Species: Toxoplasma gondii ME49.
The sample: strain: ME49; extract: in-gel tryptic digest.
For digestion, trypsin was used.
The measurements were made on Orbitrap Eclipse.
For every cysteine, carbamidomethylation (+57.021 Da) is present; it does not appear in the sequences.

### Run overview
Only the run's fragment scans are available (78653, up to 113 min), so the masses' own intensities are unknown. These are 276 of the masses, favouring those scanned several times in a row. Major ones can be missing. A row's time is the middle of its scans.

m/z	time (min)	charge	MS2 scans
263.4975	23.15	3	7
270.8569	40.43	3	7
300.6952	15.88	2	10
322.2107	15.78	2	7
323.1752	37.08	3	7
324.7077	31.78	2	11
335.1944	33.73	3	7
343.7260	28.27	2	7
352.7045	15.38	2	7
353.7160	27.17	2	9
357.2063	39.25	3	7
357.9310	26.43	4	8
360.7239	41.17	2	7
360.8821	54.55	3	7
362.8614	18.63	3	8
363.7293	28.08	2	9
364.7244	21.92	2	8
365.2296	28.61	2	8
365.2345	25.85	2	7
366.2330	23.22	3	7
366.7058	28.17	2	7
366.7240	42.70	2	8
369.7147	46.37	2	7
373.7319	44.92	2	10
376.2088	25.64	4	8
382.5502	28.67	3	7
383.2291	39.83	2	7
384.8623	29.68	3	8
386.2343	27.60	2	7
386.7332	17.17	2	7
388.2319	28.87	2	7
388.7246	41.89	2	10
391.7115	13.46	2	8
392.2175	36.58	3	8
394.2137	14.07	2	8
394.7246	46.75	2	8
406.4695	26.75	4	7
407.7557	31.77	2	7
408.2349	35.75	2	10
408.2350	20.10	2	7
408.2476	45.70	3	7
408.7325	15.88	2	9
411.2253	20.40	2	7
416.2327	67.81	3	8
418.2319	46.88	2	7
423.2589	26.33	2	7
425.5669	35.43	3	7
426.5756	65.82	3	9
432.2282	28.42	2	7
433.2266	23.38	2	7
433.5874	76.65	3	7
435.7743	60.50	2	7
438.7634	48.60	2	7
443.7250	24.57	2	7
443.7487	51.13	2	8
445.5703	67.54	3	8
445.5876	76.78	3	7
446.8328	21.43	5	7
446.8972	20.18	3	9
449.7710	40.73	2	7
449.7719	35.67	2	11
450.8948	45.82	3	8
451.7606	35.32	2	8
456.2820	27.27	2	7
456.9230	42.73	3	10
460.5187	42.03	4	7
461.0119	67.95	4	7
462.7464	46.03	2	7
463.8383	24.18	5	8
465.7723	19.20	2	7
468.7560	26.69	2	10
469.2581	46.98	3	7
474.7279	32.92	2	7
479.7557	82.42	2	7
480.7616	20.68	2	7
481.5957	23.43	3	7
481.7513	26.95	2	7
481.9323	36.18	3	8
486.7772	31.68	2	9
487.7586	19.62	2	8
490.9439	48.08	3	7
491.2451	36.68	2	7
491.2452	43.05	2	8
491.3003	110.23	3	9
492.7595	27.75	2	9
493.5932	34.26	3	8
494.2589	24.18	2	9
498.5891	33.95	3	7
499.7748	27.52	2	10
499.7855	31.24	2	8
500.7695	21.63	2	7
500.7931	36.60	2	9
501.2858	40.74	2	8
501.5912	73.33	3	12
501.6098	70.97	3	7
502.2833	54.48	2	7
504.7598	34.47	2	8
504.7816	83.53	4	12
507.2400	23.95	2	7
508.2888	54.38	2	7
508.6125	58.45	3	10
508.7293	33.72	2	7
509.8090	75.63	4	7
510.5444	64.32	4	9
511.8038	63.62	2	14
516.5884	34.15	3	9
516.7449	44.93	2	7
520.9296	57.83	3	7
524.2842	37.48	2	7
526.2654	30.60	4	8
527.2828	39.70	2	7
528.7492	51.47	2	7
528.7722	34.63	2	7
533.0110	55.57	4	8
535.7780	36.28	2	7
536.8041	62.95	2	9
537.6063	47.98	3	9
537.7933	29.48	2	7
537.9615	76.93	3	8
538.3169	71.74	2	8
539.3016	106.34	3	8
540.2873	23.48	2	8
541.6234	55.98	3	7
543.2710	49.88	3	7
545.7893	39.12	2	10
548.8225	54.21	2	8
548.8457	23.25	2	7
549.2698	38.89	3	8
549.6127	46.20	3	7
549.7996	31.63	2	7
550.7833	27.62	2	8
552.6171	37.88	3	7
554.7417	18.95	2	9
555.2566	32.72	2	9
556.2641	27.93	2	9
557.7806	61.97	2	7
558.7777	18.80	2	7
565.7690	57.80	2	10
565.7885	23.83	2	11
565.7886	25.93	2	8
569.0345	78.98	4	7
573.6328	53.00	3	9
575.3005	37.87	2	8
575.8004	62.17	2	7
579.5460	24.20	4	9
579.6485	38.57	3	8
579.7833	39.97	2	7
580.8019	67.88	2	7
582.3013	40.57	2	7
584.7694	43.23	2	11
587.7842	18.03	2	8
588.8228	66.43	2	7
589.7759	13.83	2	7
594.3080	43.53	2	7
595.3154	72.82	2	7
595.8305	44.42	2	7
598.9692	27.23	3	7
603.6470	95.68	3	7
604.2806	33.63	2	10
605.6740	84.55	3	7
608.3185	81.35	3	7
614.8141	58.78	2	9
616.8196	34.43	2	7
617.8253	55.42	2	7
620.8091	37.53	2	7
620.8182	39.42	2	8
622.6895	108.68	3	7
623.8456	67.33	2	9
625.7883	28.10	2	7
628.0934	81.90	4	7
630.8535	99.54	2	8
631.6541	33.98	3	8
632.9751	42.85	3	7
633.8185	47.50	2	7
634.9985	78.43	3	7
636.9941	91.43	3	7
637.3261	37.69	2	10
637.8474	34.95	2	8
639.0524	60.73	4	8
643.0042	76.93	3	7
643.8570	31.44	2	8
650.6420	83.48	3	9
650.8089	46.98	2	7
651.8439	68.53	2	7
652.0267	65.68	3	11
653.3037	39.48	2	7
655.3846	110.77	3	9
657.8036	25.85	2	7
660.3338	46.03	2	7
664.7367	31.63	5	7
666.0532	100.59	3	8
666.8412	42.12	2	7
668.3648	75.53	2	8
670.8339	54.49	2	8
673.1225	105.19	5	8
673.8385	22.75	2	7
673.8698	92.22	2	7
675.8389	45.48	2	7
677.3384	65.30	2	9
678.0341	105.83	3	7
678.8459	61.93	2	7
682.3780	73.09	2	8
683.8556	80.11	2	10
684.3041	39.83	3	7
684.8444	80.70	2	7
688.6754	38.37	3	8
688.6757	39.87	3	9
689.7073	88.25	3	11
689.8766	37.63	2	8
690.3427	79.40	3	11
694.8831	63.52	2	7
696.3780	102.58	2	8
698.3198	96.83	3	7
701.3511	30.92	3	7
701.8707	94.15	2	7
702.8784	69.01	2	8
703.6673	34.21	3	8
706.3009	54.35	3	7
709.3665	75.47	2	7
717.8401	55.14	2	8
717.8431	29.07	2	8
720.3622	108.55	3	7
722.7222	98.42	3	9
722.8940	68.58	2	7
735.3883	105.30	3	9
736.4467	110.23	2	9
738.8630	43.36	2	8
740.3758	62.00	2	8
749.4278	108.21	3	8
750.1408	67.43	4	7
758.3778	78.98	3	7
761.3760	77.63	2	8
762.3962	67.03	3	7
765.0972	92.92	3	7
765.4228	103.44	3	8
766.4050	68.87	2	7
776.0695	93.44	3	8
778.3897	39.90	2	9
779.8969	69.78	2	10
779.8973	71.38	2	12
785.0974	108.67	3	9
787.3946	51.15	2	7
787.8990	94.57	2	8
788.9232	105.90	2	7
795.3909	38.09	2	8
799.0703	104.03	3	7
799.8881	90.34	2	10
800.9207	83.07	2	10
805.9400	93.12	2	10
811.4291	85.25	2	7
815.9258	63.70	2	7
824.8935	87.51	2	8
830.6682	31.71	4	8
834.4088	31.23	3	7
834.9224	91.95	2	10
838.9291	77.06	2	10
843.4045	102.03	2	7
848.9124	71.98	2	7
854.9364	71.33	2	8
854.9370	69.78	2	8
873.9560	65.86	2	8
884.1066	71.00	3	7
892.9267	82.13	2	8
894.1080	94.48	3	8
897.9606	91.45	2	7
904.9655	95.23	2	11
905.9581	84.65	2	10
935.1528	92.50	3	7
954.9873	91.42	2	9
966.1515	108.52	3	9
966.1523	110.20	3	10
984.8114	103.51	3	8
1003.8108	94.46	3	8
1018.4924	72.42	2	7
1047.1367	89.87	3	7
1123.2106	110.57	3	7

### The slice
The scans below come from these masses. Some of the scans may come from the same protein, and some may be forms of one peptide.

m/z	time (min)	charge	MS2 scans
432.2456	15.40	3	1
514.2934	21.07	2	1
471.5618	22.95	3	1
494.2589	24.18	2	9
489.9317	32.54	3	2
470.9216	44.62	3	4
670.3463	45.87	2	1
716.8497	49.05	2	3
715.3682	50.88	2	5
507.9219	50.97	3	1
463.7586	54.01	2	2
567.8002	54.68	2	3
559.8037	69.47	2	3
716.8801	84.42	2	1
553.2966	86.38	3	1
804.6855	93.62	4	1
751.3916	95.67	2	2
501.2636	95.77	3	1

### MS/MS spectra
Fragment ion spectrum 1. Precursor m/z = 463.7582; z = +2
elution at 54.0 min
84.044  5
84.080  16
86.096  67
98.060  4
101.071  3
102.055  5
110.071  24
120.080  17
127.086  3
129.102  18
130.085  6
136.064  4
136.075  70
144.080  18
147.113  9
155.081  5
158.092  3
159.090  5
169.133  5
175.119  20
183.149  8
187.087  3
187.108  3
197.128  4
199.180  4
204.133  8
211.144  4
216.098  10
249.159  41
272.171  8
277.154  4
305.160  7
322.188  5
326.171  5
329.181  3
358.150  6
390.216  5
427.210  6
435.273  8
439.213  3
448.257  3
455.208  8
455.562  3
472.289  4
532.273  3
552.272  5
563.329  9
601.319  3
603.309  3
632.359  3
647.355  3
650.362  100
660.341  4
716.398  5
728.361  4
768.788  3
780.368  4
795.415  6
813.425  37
Fragment ions:
650.362 y5
136.075 Imm-Y
86.096 Imm-L/I
249.159 a2
813.425 y6
175.119 y1
120.080 Imm-F
216.098 SQ internal
563.329 y4
435.273 y3
305.160 y2-NH3
795.415 y6-H2O
84.044 Imm-Q-NH3
322.188 y2
277.154 b2
158.092 y1-NH3
329.181 SQL internal
101.071 Imm-Q
Proposed peptides: {"LYSQLFR": 0.99}
Source protein: mannosyl-oligosaccharide glucosidase (TGME49_242020, S8GPY2)

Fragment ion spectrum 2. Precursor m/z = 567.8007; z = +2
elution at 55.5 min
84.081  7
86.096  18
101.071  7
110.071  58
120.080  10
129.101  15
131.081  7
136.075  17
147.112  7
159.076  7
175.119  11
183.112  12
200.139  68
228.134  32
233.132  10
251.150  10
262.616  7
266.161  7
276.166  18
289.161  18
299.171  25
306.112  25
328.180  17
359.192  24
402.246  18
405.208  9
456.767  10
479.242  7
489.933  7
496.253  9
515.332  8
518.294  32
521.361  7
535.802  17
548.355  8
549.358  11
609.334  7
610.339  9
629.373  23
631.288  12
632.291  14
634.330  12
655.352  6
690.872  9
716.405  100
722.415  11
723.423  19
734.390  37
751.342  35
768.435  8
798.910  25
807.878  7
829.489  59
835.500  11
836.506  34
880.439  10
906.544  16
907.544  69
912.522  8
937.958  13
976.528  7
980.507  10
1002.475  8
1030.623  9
Fragment ions:
716.405 y7
829.489 y8
306.112 b3
629.373 y6
289.161 y3
402.246 y4
86.096 Imm-L/I
535.802 p-CH4SO++
175.119 y1
912.522 y9-CH4SO
515.332 y5
976.528 y9
131.081 a2
159.076 b2
Proposed peptides: {"SAM[Oxidation]ISNLLGGR": 0.99}
Source protein: mannosyl-oligosaccharide glucosidase (TGME49_242020, S8GPY2)
Likely co-fragmented peptide: NLALLLHPDK, charge 2, m/z 567.34; its peaks: y1 147.112, b2 228.134, b3 299.171, y3 359.192, y4 496.253, y5 609.334, y6 722.415, y7 835.500, y8 906.544

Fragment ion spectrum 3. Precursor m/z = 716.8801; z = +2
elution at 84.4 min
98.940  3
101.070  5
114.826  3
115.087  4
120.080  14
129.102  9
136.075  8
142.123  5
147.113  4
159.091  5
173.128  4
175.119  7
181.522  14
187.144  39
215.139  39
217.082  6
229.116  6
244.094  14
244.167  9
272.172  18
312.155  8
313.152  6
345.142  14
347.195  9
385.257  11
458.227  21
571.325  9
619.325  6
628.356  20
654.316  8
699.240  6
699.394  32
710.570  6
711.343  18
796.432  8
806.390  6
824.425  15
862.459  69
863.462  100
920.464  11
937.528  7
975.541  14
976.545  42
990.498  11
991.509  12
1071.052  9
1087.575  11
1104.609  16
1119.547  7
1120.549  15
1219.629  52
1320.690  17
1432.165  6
Fragment ions:
862.459 y7
187.144 a2
215.139 b2
699.394 y6
458.227 b4
628.356 y5
272.172 y2
345.142 TDQ internal
975.541 y8
385.257 y3
312.155 b3-H2O
136.075 Imm-Y
175.119 y1
101.070 Imm-Q
159.091 Imm-W
Proposed peptides: {"ITDQIYAGWLPR": 0.99}
Source protein: mannosyl-oligosaccharide glucosidase (TGME49_242020, S8GPY2)

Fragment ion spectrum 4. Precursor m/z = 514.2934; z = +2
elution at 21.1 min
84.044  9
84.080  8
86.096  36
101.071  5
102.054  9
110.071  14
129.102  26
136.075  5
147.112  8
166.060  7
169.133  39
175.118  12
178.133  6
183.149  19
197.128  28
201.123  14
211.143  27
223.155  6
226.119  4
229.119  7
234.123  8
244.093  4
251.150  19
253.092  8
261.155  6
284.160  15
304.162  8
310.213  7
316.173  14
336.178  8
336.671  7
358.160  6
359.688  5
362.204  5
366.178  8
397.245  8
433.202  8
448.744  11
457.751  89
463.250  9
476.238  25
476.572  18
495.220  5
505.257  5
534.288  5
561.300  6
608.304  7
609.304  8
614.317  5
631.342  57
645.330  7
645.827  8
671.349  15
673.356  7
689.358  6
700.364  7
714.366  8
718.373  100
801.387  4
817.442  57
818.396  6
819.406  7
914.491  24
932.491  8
Fragment ions:
718.373 y7
457.751 y9++
817.442 y8
631.342 y6
169.133 PV-CO internal
86.096 Imm-L/I
197.128 PV internal
211.143 b2
129.102 y1-H2O
914.491 y9
183.149 a2
284.160 PVS internal
316.173 y6++
448.744 y9-H2O++
463.250 y4
147.112 y1
84.080 Imm-K-NH3
397.245 b4
700.364 y7-H2O
310.213 b3
261.155 y2
534.288 y5
614.317 y6-NH3
362.204 y3
359.688 y7++
Proposed peptides: {"LPVSPATTNK": 0.99}
Source protein: mannosyl-oligosaccharide glucosidase (TGME49_242020, S8GPY2)
Likely co-fragmented peptide: LHDLEIEQKEER, charge 3, m/z 513.60; its peaks: y1 175.118, b2 251.150, y2 304.162, b3 366.178, y3 433.202, y4 561.300, b5 608.304, y5 689.358, y6 818.396

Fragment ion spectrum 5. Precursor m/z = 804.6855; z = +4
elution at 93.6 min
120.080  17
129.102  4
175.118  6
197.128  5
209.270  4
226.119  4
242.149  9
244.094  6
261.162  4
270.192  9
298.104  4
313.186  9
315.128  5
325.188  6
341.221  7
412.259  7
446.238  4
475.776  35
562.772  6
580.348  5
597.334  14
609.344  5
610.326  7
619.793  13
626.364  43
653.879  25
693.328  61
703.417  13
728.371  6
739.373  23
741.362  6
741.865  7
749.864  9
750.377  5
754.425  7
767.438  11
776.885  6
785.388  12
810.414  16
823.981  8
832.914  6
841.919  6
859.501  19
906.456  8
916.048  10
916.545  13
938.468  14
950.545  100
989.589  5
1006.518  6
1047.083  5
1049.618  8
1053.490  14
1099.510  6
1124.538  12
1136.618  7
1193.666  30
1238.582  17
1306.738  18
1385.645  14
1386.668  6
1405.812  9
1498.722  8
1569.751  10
Fragment ions:
950.545 y8
693.328 b12++
626.364 y5
475.776 y8++
1193.666 y11
653.879 y12++
739.373 b6
859.501 y16++
1306.738 y12
1238.582 b11
120.080 Imm-F
810.414 b7
938.468 b8
597.334 y11++
1053.490 b9
1385.645 b12
703.417 y13++
619.793 b11++
916.545 y17++ M+1
785.388 b14++
1124.538 b10
767.438 y14++
1569.751 b14
916.048 y17++
749.864 b13++
270.192 b2
313.186 AIQ internal
242.149 IQ internal
1405.812 y13
1498.722 b13
823.981 y15++
1049.618 y9
754.425 y6
741.865 b13-NH3++ M+1
412.259 AIQV internal
341.221 IQV internal
610.326 b5
841.919 b15++
776.885 b14-NH3++
741.362 b13-NH3++
562.772 b10++
325.188 LPN internal
175.118 y1
244.094 NE internal
832.914 b15-H2O++
609.344 y5-NH3
989.589 y18++
315.128 AQD internal
197.128 VP internal
446.238 ANFL internal
261.162 FL internal
226.119 QP internal
Proposed peptides: {"RLPNEEAQDANFLAIQVLGSVPVQPPKER": 0.99}
Source protein: mannosyl-oligosaccharide glucosidase (TGME49_242020, S8GPY2)

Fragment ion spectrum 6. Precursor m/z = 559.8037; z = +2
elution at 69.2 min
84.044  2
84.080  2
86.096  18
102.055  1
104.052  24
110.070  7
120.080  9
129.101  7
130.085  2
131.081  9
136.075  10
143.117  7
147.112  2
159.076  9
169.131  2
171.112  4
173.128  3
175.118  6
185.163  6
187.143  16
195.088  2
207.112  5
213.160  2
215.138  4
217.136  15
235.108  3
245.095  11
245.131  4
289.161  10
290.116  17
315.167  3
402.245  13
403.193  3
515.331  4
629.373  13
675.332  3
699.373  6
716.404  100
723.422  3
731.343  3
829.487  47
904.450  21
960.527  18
Compared with scan 2, the neutral mass is about 15.99 Da lighter. Shared peaks include that scan's b2, y1, y3, y4, y5, y6, y7 and y8. Moved by the same mass: that scan's b3 to 290.116, y9 to 960.527.
Fragment ions:
716.404 y7
829.487 y8
104.052 Imm-M
960.527 y9
86.096 Imm-L/I
290.116 b3
217.136 MI-CO internal
629.373 y6
402.245 y4
289.161 y3
159.076 b2
131.081 a2
143.117 LG-CO internal
175.118 y1
699.373 y7-NH3
171.112 LG internal
245.131 MI internal
515.331 y5
315.167 ISN internal
Proposed peptides: {"SAMISNLLGGR": 0.99}
Source protein: mannosyl-oligosaccharide glucosidase (TGME49_242020, S8GPY2)

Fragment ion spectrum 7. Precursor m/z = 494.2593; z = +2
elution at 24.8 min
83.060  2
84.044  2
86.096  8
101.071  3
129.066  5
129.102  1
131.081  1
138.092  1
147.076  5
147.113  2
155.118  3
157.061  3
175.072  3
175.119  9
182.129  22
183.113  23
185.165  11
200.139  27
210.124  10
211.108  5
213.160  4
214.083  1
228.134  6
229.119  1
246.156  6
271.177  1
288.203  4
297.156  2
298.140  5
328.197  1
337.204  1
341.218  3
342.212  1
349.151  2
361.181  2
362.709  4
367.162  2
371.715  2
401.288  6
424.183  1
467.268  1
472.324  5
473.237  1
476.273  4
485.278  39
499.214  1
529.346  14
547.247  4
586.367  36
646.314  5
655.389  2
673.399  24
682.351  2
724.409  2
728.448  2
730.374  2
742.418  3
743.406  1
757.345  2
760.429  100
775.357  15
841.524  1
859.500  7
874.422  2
Fragment ions:
775.357 y7
185.165 a2
175.119 y1
86.096 Imm-L/I
246.156 y2
646.314 y6
547.247 y5
213.160 b2
84.044 Imm-E-H2O
757.345 y7-H2O
361.181 y3
874.422 y8
Proposed peptides: {"LVEVADDAR": 0.90}
Source protein: mannosyl-oligosaccharide glucosidase (TGME49_242020, S8GPY2)

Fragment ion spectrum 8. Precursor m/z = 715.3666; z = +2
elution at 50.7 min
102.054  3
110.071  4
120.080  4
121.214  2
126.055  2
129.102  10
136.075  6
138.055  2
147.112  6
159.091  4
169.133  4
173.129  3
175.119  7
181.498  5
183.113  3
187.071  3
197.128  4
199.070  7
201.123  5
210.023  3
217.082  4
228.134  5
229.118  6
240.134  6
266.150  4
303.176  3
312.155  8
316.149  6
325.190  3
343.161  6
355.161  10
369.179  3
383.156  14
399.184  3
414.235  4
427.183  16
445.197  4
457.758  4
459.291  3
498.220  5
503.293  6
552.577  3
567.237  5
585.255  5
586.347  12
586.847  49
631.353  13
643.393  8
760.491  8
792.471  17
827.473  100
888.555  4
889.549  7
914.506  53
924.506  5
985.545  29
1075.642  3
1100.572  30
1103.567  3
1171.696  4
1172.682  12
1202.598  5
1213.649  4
Fragment ions:
827.473 y7
914.506 y8
1100.572 y10
985.545 y9
427.183 b4-H2O
631.353 y5
312.155 b3-H2O
175.119 y1
199.070 b2-H2O
503.293 y4
229.118 LD internal
316.149 SLD internal
498.220 b5-H2O
228.134 VQ internal
201.123 SL internal
585.255 b6-H2O
414.235 y7++
457.758 y8++
217.082 b2
1213.649 y11
169.133 PV-CO internal
197.128 PV internal
445.197 b4
303.176 y2
187.071 DA internal
102.054 a1
173.129 SL-CO internal
183.113 SL-H2O internal
Proposed peptides: {"ESLDASPVQSLQR": 0.99}
Source protein: mannosyl-oligosaccharide glucosidase (TGME49_242020, S8GPY2)

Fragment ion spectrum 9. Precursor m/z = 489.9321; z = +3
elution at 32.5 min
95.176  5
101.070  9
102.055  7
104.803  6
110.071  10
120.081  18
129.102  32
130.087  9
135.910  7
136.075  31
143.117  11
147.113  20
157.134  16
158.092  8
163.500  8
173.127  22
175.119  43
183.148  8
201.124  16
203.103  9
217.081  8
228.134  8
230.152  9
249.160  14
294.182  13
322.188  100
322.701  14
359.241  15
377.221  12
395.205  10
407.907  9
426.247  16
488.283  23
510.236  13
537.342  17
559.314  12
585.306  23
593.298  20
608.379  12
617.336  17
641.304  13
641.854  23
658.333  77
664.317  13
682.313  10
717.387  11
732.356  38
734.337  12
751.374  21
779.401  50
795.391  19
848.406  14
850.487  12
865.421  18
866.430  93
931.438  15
Fragment ions:
175.119 y1
732.356 y6
488.283 y4
537.342 b5
617.336 y5
931.438 y8
359.241 y3
608.379 b6
101.070 Imm-Q
230.152 b2
158.092 y1-NH3
102.055 Imm-E
Proposed peptides: {"KTPPLAQDEEALR": 0.99}
Source protein: mannosyl-oligosaccharide glucosidase (TGME49_242020, S8GPY2)

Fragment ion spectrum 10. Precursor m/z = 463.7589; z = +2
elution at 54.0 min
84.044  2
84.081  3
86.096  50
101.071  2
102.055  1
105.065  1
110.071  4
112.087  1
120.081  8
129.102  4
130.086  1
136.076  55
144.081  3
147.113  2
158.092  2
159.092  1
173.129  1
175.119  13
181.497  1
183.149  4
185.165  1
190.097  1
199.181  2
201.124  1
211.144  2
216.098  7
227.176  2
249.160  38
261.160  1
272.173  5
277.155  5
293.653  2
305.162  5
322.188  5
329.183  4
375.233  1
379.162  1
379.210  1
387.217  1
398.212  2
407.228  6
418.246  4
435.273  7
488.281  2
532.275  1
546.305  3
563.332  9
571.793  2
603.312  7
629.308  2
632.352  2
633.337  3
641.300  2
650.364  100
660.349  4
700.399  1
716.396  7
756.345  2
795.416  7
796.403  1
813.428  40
The same precursor as scan 1 and at about the same time. Shared peaks include scan 1's b2, y1, y2, y3, y4, y5 and y6.
Fragment ions:
650.364 y5
136.076 Imm-Y
86.096 Imm-L/I
813.428 y6
249.160 a2
175.119 y1
563.332 y4
120.081 Imm-F
435.273 y3
216.098 SQ internal
795.416 y6-H2O
322.188 y2
277.155 b2
305.162 y2-NH3
329.183 SQL internal
418.246 y3-NH3
633.337 y5-NH3
546.305 y4-NH3
101.071 Imm-Q
158.092 y1-NH3
84.044 Imm-Q-NH3
632.352 y5-H2O
398.212 y6-H2O++
261.160 LF internal
112.087 Imm-R-NH3
796.403 y6-NH3
379.162 YSQ internal
Proposed peptides: {"LYSQLFR": 0.99}
Source protein: mannosyl-oligosaccharide glucosidase (TGME49_242020, S8GPY2)

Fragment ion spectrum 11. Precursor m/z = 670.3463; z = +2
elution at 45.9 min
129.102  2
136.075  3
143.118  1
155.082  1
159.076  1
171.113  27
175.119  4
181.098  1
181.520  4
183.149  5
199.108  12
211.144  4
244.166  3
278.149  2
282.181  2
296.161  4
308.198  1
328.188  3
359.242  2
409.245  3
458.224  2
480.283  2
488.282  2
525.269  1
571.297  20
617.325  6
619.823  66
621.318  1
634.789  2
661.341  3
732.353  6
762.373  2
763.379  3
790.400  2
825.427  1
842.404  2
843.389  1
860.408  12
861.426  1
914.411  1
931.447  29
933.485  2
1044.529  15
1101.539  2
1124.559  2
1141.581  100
Relative to scan 9, the neutral mass is about 128.10 Da lighter. Recurring here: that scan's y1, y3, y4, y5, y6 and y8. Moved by the same mass: scan 9's b5 to 409.245 (b4 here), b6 to 480.283 (b5 here).
Fragment ions:
1141.581 y10
619.823 y11++
931.447 y8
171.113 a2
571.297 y10++
1044.529 y9
860.408 y7
199.108 b2
732.353 y6
617.325 y5
183.149 PL-CO internal
296.161 b3
211.144 PL internal
175.119 y1
661.341 p-H2O++
409.245 b4
488.282 y4
278.149 b3-H2O
842.404 y7-H2O
359.242 y3
480.283 b5
282.181 PLA internal
1124.559 y10-NH3
843.389 y7-NH3
308.198 PPL internal
525.269 PLAQD internal
181.098 b2-H2O
914.411 y8-NH3
Proposed peptides: {"TPPLAQDEEALR": 0.99}
Source protein: mannosyl-oligosaccharide glucosidase (TGME49_242020, S8GPY2)

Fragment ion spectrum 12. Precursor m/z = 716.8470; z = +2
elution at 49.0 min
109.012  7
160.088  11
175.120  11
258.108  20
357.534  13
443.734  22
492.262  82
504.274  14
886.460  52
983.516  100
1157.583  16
Fragment ions:
983.516 y9
492.262 y9++
886.460 y8
443.734 y8++
258.108 b3-H2O
1157.583 y11
504.274 y4
175.120 y1
Proposed peptides: {"STSSSPPGLDSLER": 0.90}
Source protein: mannosyl-oligosaccharide glucosidase (TGME49_242020, S8GPY2)

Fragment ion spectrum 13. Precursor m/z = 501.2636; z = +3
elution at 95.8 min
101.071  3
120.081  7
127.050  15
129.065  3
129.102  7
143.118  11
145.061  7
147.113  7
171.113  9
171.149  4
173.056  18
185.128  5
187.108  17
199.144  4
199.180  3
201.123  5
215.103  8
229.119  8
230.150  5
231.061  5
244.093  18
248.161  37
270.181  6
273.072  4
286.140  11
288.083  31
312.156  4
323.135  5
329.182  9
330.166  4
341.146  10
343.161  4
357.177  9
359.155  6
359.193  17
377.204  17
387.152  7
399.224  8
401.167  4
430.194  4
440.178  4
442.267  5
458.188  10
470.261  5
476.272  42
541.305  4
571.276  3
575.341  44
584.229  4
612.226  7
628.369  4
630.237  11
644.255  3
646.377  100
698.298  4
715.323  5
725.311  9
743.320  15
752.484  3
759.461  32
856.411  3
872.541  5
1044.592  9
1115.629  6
Fragment ions:
646.377 y6
575.341 y5
476.272 y4
248.161 y2
759.461 y7
288.083 b3
244.093 AGD internal
173.056 b2
187.108 DV-CO internal
377.204 y3
359.193 y3-H2O
743.320 b8
630.237 b7
143.118 VA-CO internal
286.140 DVA internal
458.188 b5
171.113 VA internal
357.177 AGDL internal
725.311 b8-H2O
1044.592 y10
229.119 DL internal
399.224 GDLL internal
215.103 DV internal
129.102 y1-H2O
387.152 b4
612.226 b7-H2O
145.061 a2
147.113 y1
1115.629 y11
359.155 a4
270.181 AVV internal
185.128 LA internal
231.061 DD internal
872.541 y8
230.150 y2-H2O
715.323 a8
201.123 DL-CO internal
312.156 VET-H2O internal
430.194 a5
199.144 VV internal
628.369 y6-H2O
343.161 DVAG internal
330.166 VET internal
171.149 VV-CO internal
401.167 DDVA internal
440.178 b5-H2O
856.411 b9
129.065 AG internal
101.071 AG-CO internal
Proposed peptides: {"GDDVAGDLLAVVETK": 0.99}
Source protein: mannosyl-oligosaccharide glucosidase (TGME49_242020, S8GPY2)

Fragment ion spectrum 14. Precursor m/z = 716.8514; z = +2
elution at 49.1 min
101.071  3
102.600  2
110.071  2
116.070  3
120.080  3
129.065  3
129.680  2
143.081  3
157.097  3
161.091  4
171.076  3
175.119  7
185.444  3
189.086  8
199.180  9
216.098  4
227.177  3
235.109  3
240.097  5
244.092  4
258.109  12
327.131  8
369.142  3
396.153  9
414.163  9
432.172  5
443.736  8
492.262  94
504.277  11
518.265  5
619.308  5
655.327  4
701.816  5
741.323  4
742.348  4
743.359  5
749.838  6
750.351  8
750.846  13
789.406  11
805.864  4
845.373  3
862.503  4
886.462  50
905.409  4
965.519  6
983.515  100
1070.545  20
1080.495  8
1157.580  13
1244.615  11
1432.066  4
The same precursor as scan 12 and at about the same time. Shared peaks include scan 12's y1, y4, y8, y8++, y9, y9++ and y11.
Fragment ions:
983.515 y9
492.262 y9++
886.462 y8
1070.545 y10
1157.580 y11
258.109 b3-H2O
1244.615 y12
789.406 y7
504.277 y4
443.736 y8++
189.086 b2
175.119 y1
432.172 b5-H2O
619.308 y5
161.091 a2
171.076 b2-H2O
Proposed peptides: {"STSSSPPGLDSLER": 0.99}
Source protein: mannosyl-oligosaccharide glucosidase (TGME49_242020, S8GPY2)

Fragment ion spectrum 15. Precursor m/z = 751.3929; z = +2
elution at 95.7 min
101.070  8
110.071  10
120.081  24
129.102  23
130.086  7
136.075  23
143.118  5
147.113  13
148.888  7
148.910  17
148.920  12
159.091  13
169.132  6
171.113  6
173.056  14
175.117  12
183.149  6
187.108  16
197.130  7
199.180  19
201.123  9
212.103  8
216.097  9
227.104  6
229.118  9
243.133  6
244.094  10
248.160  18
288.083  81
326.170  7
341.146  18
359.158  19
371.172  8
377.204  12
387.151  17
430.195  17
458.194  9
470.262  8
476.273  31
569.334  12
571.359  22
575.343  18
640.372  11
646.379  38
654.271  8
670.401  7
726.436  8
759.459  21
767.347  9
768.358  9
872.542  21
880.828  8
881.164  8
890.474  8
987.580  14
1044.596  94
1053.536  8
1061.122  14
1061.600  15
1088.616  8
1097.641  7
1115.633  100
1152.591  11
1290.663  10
Same neutral mass as scan 13, at another charge and at about the same time. Recurring here: that scan's y3, y4, y5, y6, y7, y8, y10 and y11.
Fragment ions:
1115.633 y11
1044.596 y10
288.083 b3
646.379 y6
476.273 y4
129.102 y1-H2O
759.459 y7
872.542 y8
359.158 a4
575.343 y5
248.160 y2
430.195 a5
387.151 b4
173.056 b2
987.580 y9
147.113 y1
377.204 y3
244.094 AGD internal
201.123 DL-CO internal
458.194 b5
229.118 DL internal
130.086 y1-NH3
171.113 VA internal
143.118 VA-CO internal
Proposed peptides: {"GDDVAGDLLAVVETK": 0.99}
Source protein: mannosyl-oligosaccharide glucosidase (TGME49_242020, S8GPY2)

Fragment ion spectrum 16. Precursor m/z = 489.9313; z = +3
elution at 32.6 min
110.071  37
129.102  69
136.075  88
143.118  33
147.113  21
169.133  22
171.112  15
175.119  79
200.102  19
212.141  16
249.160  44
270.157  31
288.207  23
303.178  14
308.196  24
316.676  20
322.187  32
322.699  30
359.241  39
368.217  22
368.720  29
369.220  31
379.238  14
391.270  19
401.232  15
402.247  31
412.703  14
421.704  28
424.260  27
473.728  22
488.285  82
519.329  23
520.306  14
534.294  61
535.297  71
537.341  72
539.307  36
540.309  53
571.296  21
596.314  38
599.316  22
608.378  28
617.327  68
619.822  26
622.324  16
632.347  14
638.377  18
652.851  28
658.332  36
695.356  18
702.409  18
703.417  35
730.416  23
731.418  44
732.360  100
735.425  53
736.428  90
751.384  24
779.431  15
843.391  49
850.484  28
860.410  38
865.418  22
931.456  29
Same precursor as scan 9 and at about the same time. Recurring here: scan 9's b5, b6, y1, y3, y4, y5, y6 and y8.
Fragment ions:
732.360 y6
736.428 b7
488.285 y4
175.119 y1
537.341 b5
617.327 y5
843.391 y7-NH3
359.241 y3
860.410 y7
931.456 y8
368.720 b7++
421.704 y7-H2O++
608.378 b6
424.260 b4
619.822 y11++
308.196 PPL internal
288.207 y2
519.329 b5-H2O
599.316 y5-H2O
571.296 y10++
200.102 AQ internal
212.141 b2-H2O
622.324 PPLAQD internal
379.238 PPLA internal
520.306 b5-NH3
Proposed peptides: {"KTPPLAQDEEALR": 0.99}
Source protein: mannosyl-oligosaccharide glucosidase (TGME49_242020, S8GPY2)

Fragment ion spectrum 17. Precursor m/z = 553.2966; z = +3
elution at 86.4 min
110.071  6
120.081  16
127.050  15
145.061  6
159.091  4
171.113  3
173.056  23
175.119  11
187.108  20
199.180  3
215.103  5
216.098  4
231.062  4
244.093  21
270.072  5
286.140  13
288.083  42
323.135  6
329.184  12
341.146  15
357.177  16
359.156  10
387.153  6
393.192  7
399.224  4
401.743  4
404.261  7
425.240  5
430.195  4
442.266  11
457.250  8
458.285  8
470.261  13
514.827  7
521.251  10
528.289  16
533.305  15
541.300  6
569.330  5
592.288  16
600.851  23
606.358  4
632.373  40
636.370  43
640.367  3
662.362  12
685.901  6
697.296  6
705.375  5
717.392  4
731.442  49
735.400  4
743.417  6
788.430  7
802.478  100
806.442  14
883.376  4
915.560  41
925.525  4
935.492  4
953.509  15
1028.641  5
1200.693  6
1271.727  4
Relative to scan 15, the neutral mass is about 156.10 Da heavier. The peaks in common include scan 15's b2, b3 and b4. Shifted by that mass: that scan's y2 to 404.261 (y3 here), y3 to 533.305 (y4 here), y4 to 632.373 (y5 here), y5 to 731.442 (y6 here), y6 to 802.478 (y7 here).
Fragment ions:
802.478 y7
731.442 y6
636.370 y12++
288.083 b3
915.560 y8
632.373 y5
600.851 y11++
173.056 b2
244.093 AGD internal
187.108 DV-CO internal
357.177 AGDL internal
533.305 y4
286.140 DVA internal
175.119 y1
359.156 a4
458.285 y8++
514.827 y9++
404.261 y3
1200.693 y11
387.153 b4
145.061 a2
685.901 y13++
743.417 y14++
215.103 DV internal
1028.641 y9
270.072 b3-H2O
401.743 y7++
231.062 DD internal
399.224 GDLL internal
1271.727 y12
171.113 VA internal
Proposed peptides: {"GDDVAGDLLAVVETKR": 0.99}
Source protein: mannosyl-oligosaccharide glucosidase (TGME49_242020, S8GPY2)

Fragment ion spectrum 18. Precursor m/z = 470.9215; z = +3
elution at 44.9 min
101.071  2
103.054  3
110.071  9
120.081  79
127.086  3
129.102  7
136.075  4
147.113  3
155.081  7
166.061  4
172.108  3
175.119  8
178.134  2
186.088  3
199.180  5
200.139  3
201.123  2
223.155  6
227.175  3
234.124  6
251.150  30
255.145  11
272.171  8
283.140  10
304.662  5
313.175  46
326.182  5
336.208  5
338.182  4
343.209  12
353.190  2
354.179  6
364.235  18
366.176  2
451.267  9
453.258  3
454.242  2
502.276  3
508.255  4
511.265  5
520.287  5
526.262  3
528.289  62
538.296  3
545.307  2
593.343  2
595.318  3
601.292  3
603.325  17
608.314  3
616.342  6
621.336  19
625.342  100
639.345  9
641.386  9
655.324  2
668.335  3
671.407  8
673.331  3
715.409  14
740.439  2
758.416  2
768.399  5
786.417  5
Fragment ions:
625.342 y6
120.081 Imm-F
528.289 y5
313.175 y6++
251.150 b2
621.336 b6-H2O
364.235 b3
343.209 y3
255.145 y2-NH3
283.140 PGQ internal
110.071 Imm-H
451.267 b4
639.345 b6
272.171 y2
175.119 y1
155.081 PG internal
354.179 PGQA internal
223.155 a2
520.287 b5-H2O
511.265 y5-NH3
768.399 b7-H2O
304.662 y6-NH3++
786.417 b7
326.182 y3-NH3
338.182 HLS internal
608.314 y6-NH3
453.258 y4-H2O
172.108 y3++
526.262 b10-NH3++
186.088 GQ internal
538.296 b5
127.086 PG-CO internal
454.242 y4-NH3
758.416 a7
101.071 Imm-Q
201.123 LS internal
Proposed peptides: {"LHLSSTFPGQAPR": 0.99}
Source protein: mannosyl-oligosaccharide glucosidase (TGME49_242020, S8GPY2)

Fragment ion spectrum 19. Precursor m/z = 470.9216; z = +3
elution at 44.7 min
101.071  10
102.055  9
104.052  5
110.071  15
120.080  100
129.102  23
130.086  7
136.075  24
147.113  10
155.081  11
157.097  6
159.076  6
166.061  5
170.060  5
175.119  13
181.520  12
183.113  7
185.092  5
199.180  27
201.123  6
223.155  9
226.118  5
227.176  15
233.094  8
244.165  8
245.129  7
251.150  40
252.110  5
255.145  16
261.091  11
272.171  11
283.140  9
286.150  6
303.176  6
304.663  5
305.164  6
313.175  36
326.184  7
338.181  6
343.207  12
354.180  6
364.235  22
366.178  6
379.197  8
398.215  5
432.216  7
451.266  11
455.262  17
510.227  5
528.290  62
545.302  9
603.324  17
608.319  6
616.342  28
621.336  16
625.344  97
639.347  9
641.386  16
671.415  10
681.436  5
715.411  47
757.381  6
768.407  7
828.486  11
The same precursor as scan 18 and at about the same time. The peaks in common include scan 18's b4, b6, y1, y2, y3, y5, y6 and y6++.
Fragment ions:
120.080 Imm-F
625.344 y6
528.290 y5
251.150 b2
313.175 y6++
364.235 b3
621.336 b6-H2O
255.145 y2-NH3
110.071 Imm-H
175.119 y1
343.207 y3
272.171 y2
451.266 b4
155.081 PG internal
101.071 Imm-Q
639.347 b6
283.140 PGQ internal
223.155 a2
326.184 y3-NH3
183.113 LS-H2O internal
245.129 FP internal
768.407 b7-H2O
608.319 y6-NH3
201.123 LS internal
338.181 HLS internal
354.180 PGQA internal
304.663 y6-NH3++
Proposed peptides: {"LHLSSTFPGQAPR": 0.99}
Source protein: mannosyl-oligosaccharide glucosidase (TGME49_242020, S8GPY2)

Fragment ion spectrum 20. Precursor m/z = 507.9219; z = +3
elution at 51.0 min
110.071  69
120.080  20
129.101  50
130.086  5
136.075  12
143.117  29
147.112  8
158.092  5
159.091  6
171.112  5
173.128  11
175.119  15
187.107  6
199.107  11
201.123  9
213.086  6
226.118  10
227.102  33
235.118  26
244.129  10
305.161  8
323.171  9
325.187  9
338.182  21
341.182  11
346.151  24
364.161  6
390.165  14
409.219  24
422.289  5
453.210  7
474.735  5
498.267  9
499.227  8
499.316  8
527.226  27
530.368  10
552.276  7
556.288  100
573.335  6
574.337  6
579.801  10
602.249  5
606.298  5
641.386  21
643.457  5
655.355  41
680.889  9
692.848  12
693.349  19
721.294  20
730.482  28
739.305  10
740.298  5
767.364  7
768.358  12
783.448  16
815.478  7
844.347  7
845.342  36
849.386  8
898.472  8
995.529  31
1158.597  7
Fragment ions:
556.288 y4
110.071 Imm-H
655.355 y5
227.102 PE internal
995.529 y8
527.226 b4
235.118 b2
346.151 b3-H2O
409.219 y3
120.080 Imm-F
721.294 b6-H2O
693.349 y11++ M+1
783.448 y6
175.119 y1
390.165 PEY internal
692.848 y11++
136.075 Imm-Y
199.107 PE-CO internal
341.182 PDK internal
579.801 y9++
739.305 b6
244.129 DK internal
498.267 y8++
898.472 y7
849.386 b7-H2O
499.227 a4
305.161 y2-NH3
1158.597 y9
364.161 b3
213.086 PD internal
158.092 y1-NH3
474.735 b8-H2O++
Proposed peptides: {"HPEYPDKVFSFR": 0.99}
Source protein: mannosyl-oligosaccharide glucosidase (TGME49_242020, S8GPY2)

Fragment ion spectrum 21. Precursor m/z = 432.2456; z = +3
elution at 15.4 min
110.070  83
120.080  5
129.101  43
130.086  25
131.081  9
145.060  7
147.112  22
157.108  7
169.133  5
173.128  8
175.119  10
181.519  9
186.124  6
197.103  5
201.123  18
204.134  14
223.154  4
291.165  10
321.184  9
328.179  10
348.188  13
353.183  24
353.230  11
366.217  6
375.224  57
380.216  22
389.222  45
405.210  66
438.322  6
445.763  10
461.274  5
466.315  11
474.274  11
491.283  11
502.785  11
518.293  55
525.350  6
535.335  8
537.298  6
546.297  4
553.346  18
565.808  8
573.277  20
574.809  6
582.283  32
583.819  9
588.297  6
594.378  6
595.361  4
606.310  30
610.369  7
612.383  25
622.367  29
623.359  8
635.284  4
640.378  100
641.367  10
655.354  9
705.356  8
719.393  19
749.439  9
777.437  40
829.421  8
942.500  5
Fragment ions:
640.378 b6
110.070 Imm-H
405.210 y5
518.293 y6
389.222 b7++
129.101 y1-H2O
777.437 b7
622.367 b6-H2O
130.086 y1-NH3
612.383 a6
147.112 y1
380.216 b7-H2O++
553.346 b5
201.123 LS internal
204.134 y2
348.188 y4
353.230 b3
474.274 b9++
466.315 b4
502.785 b10++
328.179 y7++
291.165 y3
445.763 b8++
749.439 a7
655.354 y7
173.128 LS-CO internal
565.808 b12-H2O++
829.421 y9
623.359 b6-NH3
535.335 b5-H2O
145.060 GS internal
537.298 b11-H2O++
525.350 a5
574.809 b12++
186.124 y2-H2O
438.322 a4
942.500 y10
546.297 b11++
Proposed peptides: {"RPVLSSHLGGSGK": 0.99}
Source protein: mannosyl-oligosaccharide glucosidase (TGME49_242020, S8GPY2)

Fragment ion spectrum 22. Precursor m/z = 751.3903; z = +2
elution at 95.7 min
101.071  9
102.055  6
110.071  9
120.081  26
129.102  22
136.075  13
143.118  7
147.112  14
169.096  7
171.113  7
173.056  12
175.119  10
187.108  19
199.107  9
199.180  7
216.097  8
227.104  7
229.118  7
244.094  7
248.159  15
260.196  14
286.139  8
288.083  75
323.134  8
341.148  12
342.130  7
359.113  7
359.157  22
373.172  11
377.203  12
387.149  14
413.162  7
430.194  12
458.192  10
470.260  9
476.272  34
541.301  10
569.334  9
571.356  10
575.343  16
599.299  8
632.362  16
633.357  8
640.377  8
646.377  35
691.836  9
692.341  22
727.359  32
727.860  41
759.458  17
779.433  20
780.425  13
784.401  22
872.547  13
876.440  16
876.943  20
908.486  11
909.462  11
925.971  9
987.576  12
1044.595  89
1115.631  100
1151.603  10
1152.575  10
The same neutral mass as scan 13, at another charge and at about the same time. Recurring here: that scan's y3, y4, y5, y6, y7, y8, y10 and y11.
Fragment ions:
1115.631 y11
1044.595 y10
288.083 b3
646.377 y6
476.272 y4
359.157 a4
129.102 y1-H2O
759.458 y7
575.343 y5
248.159 y2
147.112 y1
387.149 b4
872.547 y8
377.203 y3
173.056 b2
430.194 a5
987.576 y9
458.192 b5
286.139 DVA internal
143.118 VA-CO internal
244.094 AGD internal
171.113 VA internal
229.118 DL internal
102.055 Imm-E
Proposed peptides: {"GDDVAGDLLAVVETK": 0.99}
Source protein: mannosyl-oligosaccharide glucosidase (TGME49_242020, S8GPY2)

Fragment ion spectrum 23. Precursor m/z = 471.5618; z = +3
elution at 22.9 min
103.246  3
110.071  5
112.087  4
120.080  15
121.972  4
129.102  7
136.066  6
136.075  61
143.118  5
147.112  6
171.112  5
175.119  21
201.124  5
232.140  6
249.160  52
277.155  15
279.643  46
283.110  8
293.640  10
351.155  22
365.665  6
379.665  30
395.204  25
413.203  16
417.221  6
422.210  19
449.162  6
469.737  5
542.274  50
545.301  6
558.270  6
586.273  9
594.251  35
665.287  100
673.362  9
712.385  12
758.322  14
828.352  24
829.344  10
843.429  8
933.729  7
Fragment ions:
136.075 Imm-Y
542.274 y4
379.665 b6++
395.204 y3
351.155 b5++
175.119 y1
120.080 Imm-F
758.322 b6
712.385 y6
293.640 b4++
586.273 b4
232.140 y2
110.071 Imm-H
112.087 Imm-R-NH3
Proposed peptides: {"YREHDGIFYGR": 0.99}
Source protein: mannosyl-oligosaccharide glucosidase (TGME49_242020, S8GPY2)

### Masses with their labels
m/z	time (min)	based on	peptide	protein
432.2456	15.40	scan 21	RPVLSSHLGGSGK	mannosyl-oligosaccharide glucosidase (S8GPY2)
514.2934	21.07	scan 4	LPVSPATTNK	mannosyl-oligosaccharide glucosidase (S8GPY2)
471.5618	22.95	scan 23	YREHDGIFYGR	mannosyl-oligosaccharide glucosidase (S8GPY2)
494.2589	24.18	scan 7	LVEVADDAR	mannosyl-oligosaccharide glucosidase (S8GPY2)
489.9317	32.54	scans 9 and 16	KTPPLAQDEEALR	mannosyl-oligosaccharide glucosidase (S8GPY2)
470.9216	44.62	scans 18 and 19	LHLSSTFPGQAPR	mannosyl-oligosaccharide glucosidase (S8GPY2)
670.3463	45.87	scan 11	TPPLAQDEEALR	mannosyl-oligosaccharide glucosidase (S8GPY2)
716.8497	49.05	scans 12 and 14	STSSSPPGLDSLER	mannosyl-oligosaccharide glucosidase (S8GPY2)
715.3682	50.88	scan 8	ESLDASPVQSLQR	mannosyl-oligosaccharide glucosidase (S8GPY2)
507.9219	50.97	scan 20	HPEYPDKVFSFR	mannosyl-oligosaccharide glucosidase (S8GPY2)
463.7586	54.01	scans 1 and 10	LYSQLFR	mannosyl-oligosaccharide glucosidase (S8GPY2)
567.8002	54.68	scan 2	SAM[Oxidation]ISNLLGGR	mannosyl-oligosaccharide glucosidase (S8GPY2)
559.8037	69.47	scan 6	SAMISNLLGGR	mannosyl-oligosaccharide glucosidase (S8GPY2)
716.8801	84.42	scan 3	ITDQIYAGWLPR	mannosyl-oligosaccharide glucosidase (S8GPY2)
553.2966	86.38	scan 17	GDDVAGDLLAVVETKR	mannosyl-oligosaccharide glucosidase (S8GPY2)
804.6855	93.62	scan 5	RLPNEEAQDANFLAIQVLGSVPVQPPKER	mannosyl-oligosaccharide glucosidase (S8GPY2)
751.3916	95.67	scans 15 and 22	GDDVAGDLLAVVETK	mannosyl-oligosaccharide glucosidase (S8GPY2)
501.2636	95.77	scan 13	GDDVAGDLLAVVETK	mannosyl-oligosaccharide glucosidase (S8GPY2)

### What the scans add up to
- Scans 1, 2, 3, 4, 5, 6, 7, 8, 9, 10, 11, 12, 13, 14, 15, 16, 17, 18, 19, 20, 21, 22 and 23: 16 peptides of mannosyl-oligosaccharide glucosidase (TGME49_242020, S8GPY2). These scans cover residues 156-169, 223-233, 240-252, 267-278, 334-349, 420-461, 494-506, 558-577, 581-591, 598-607, 698-709 and 745-753 of its 1384 residues.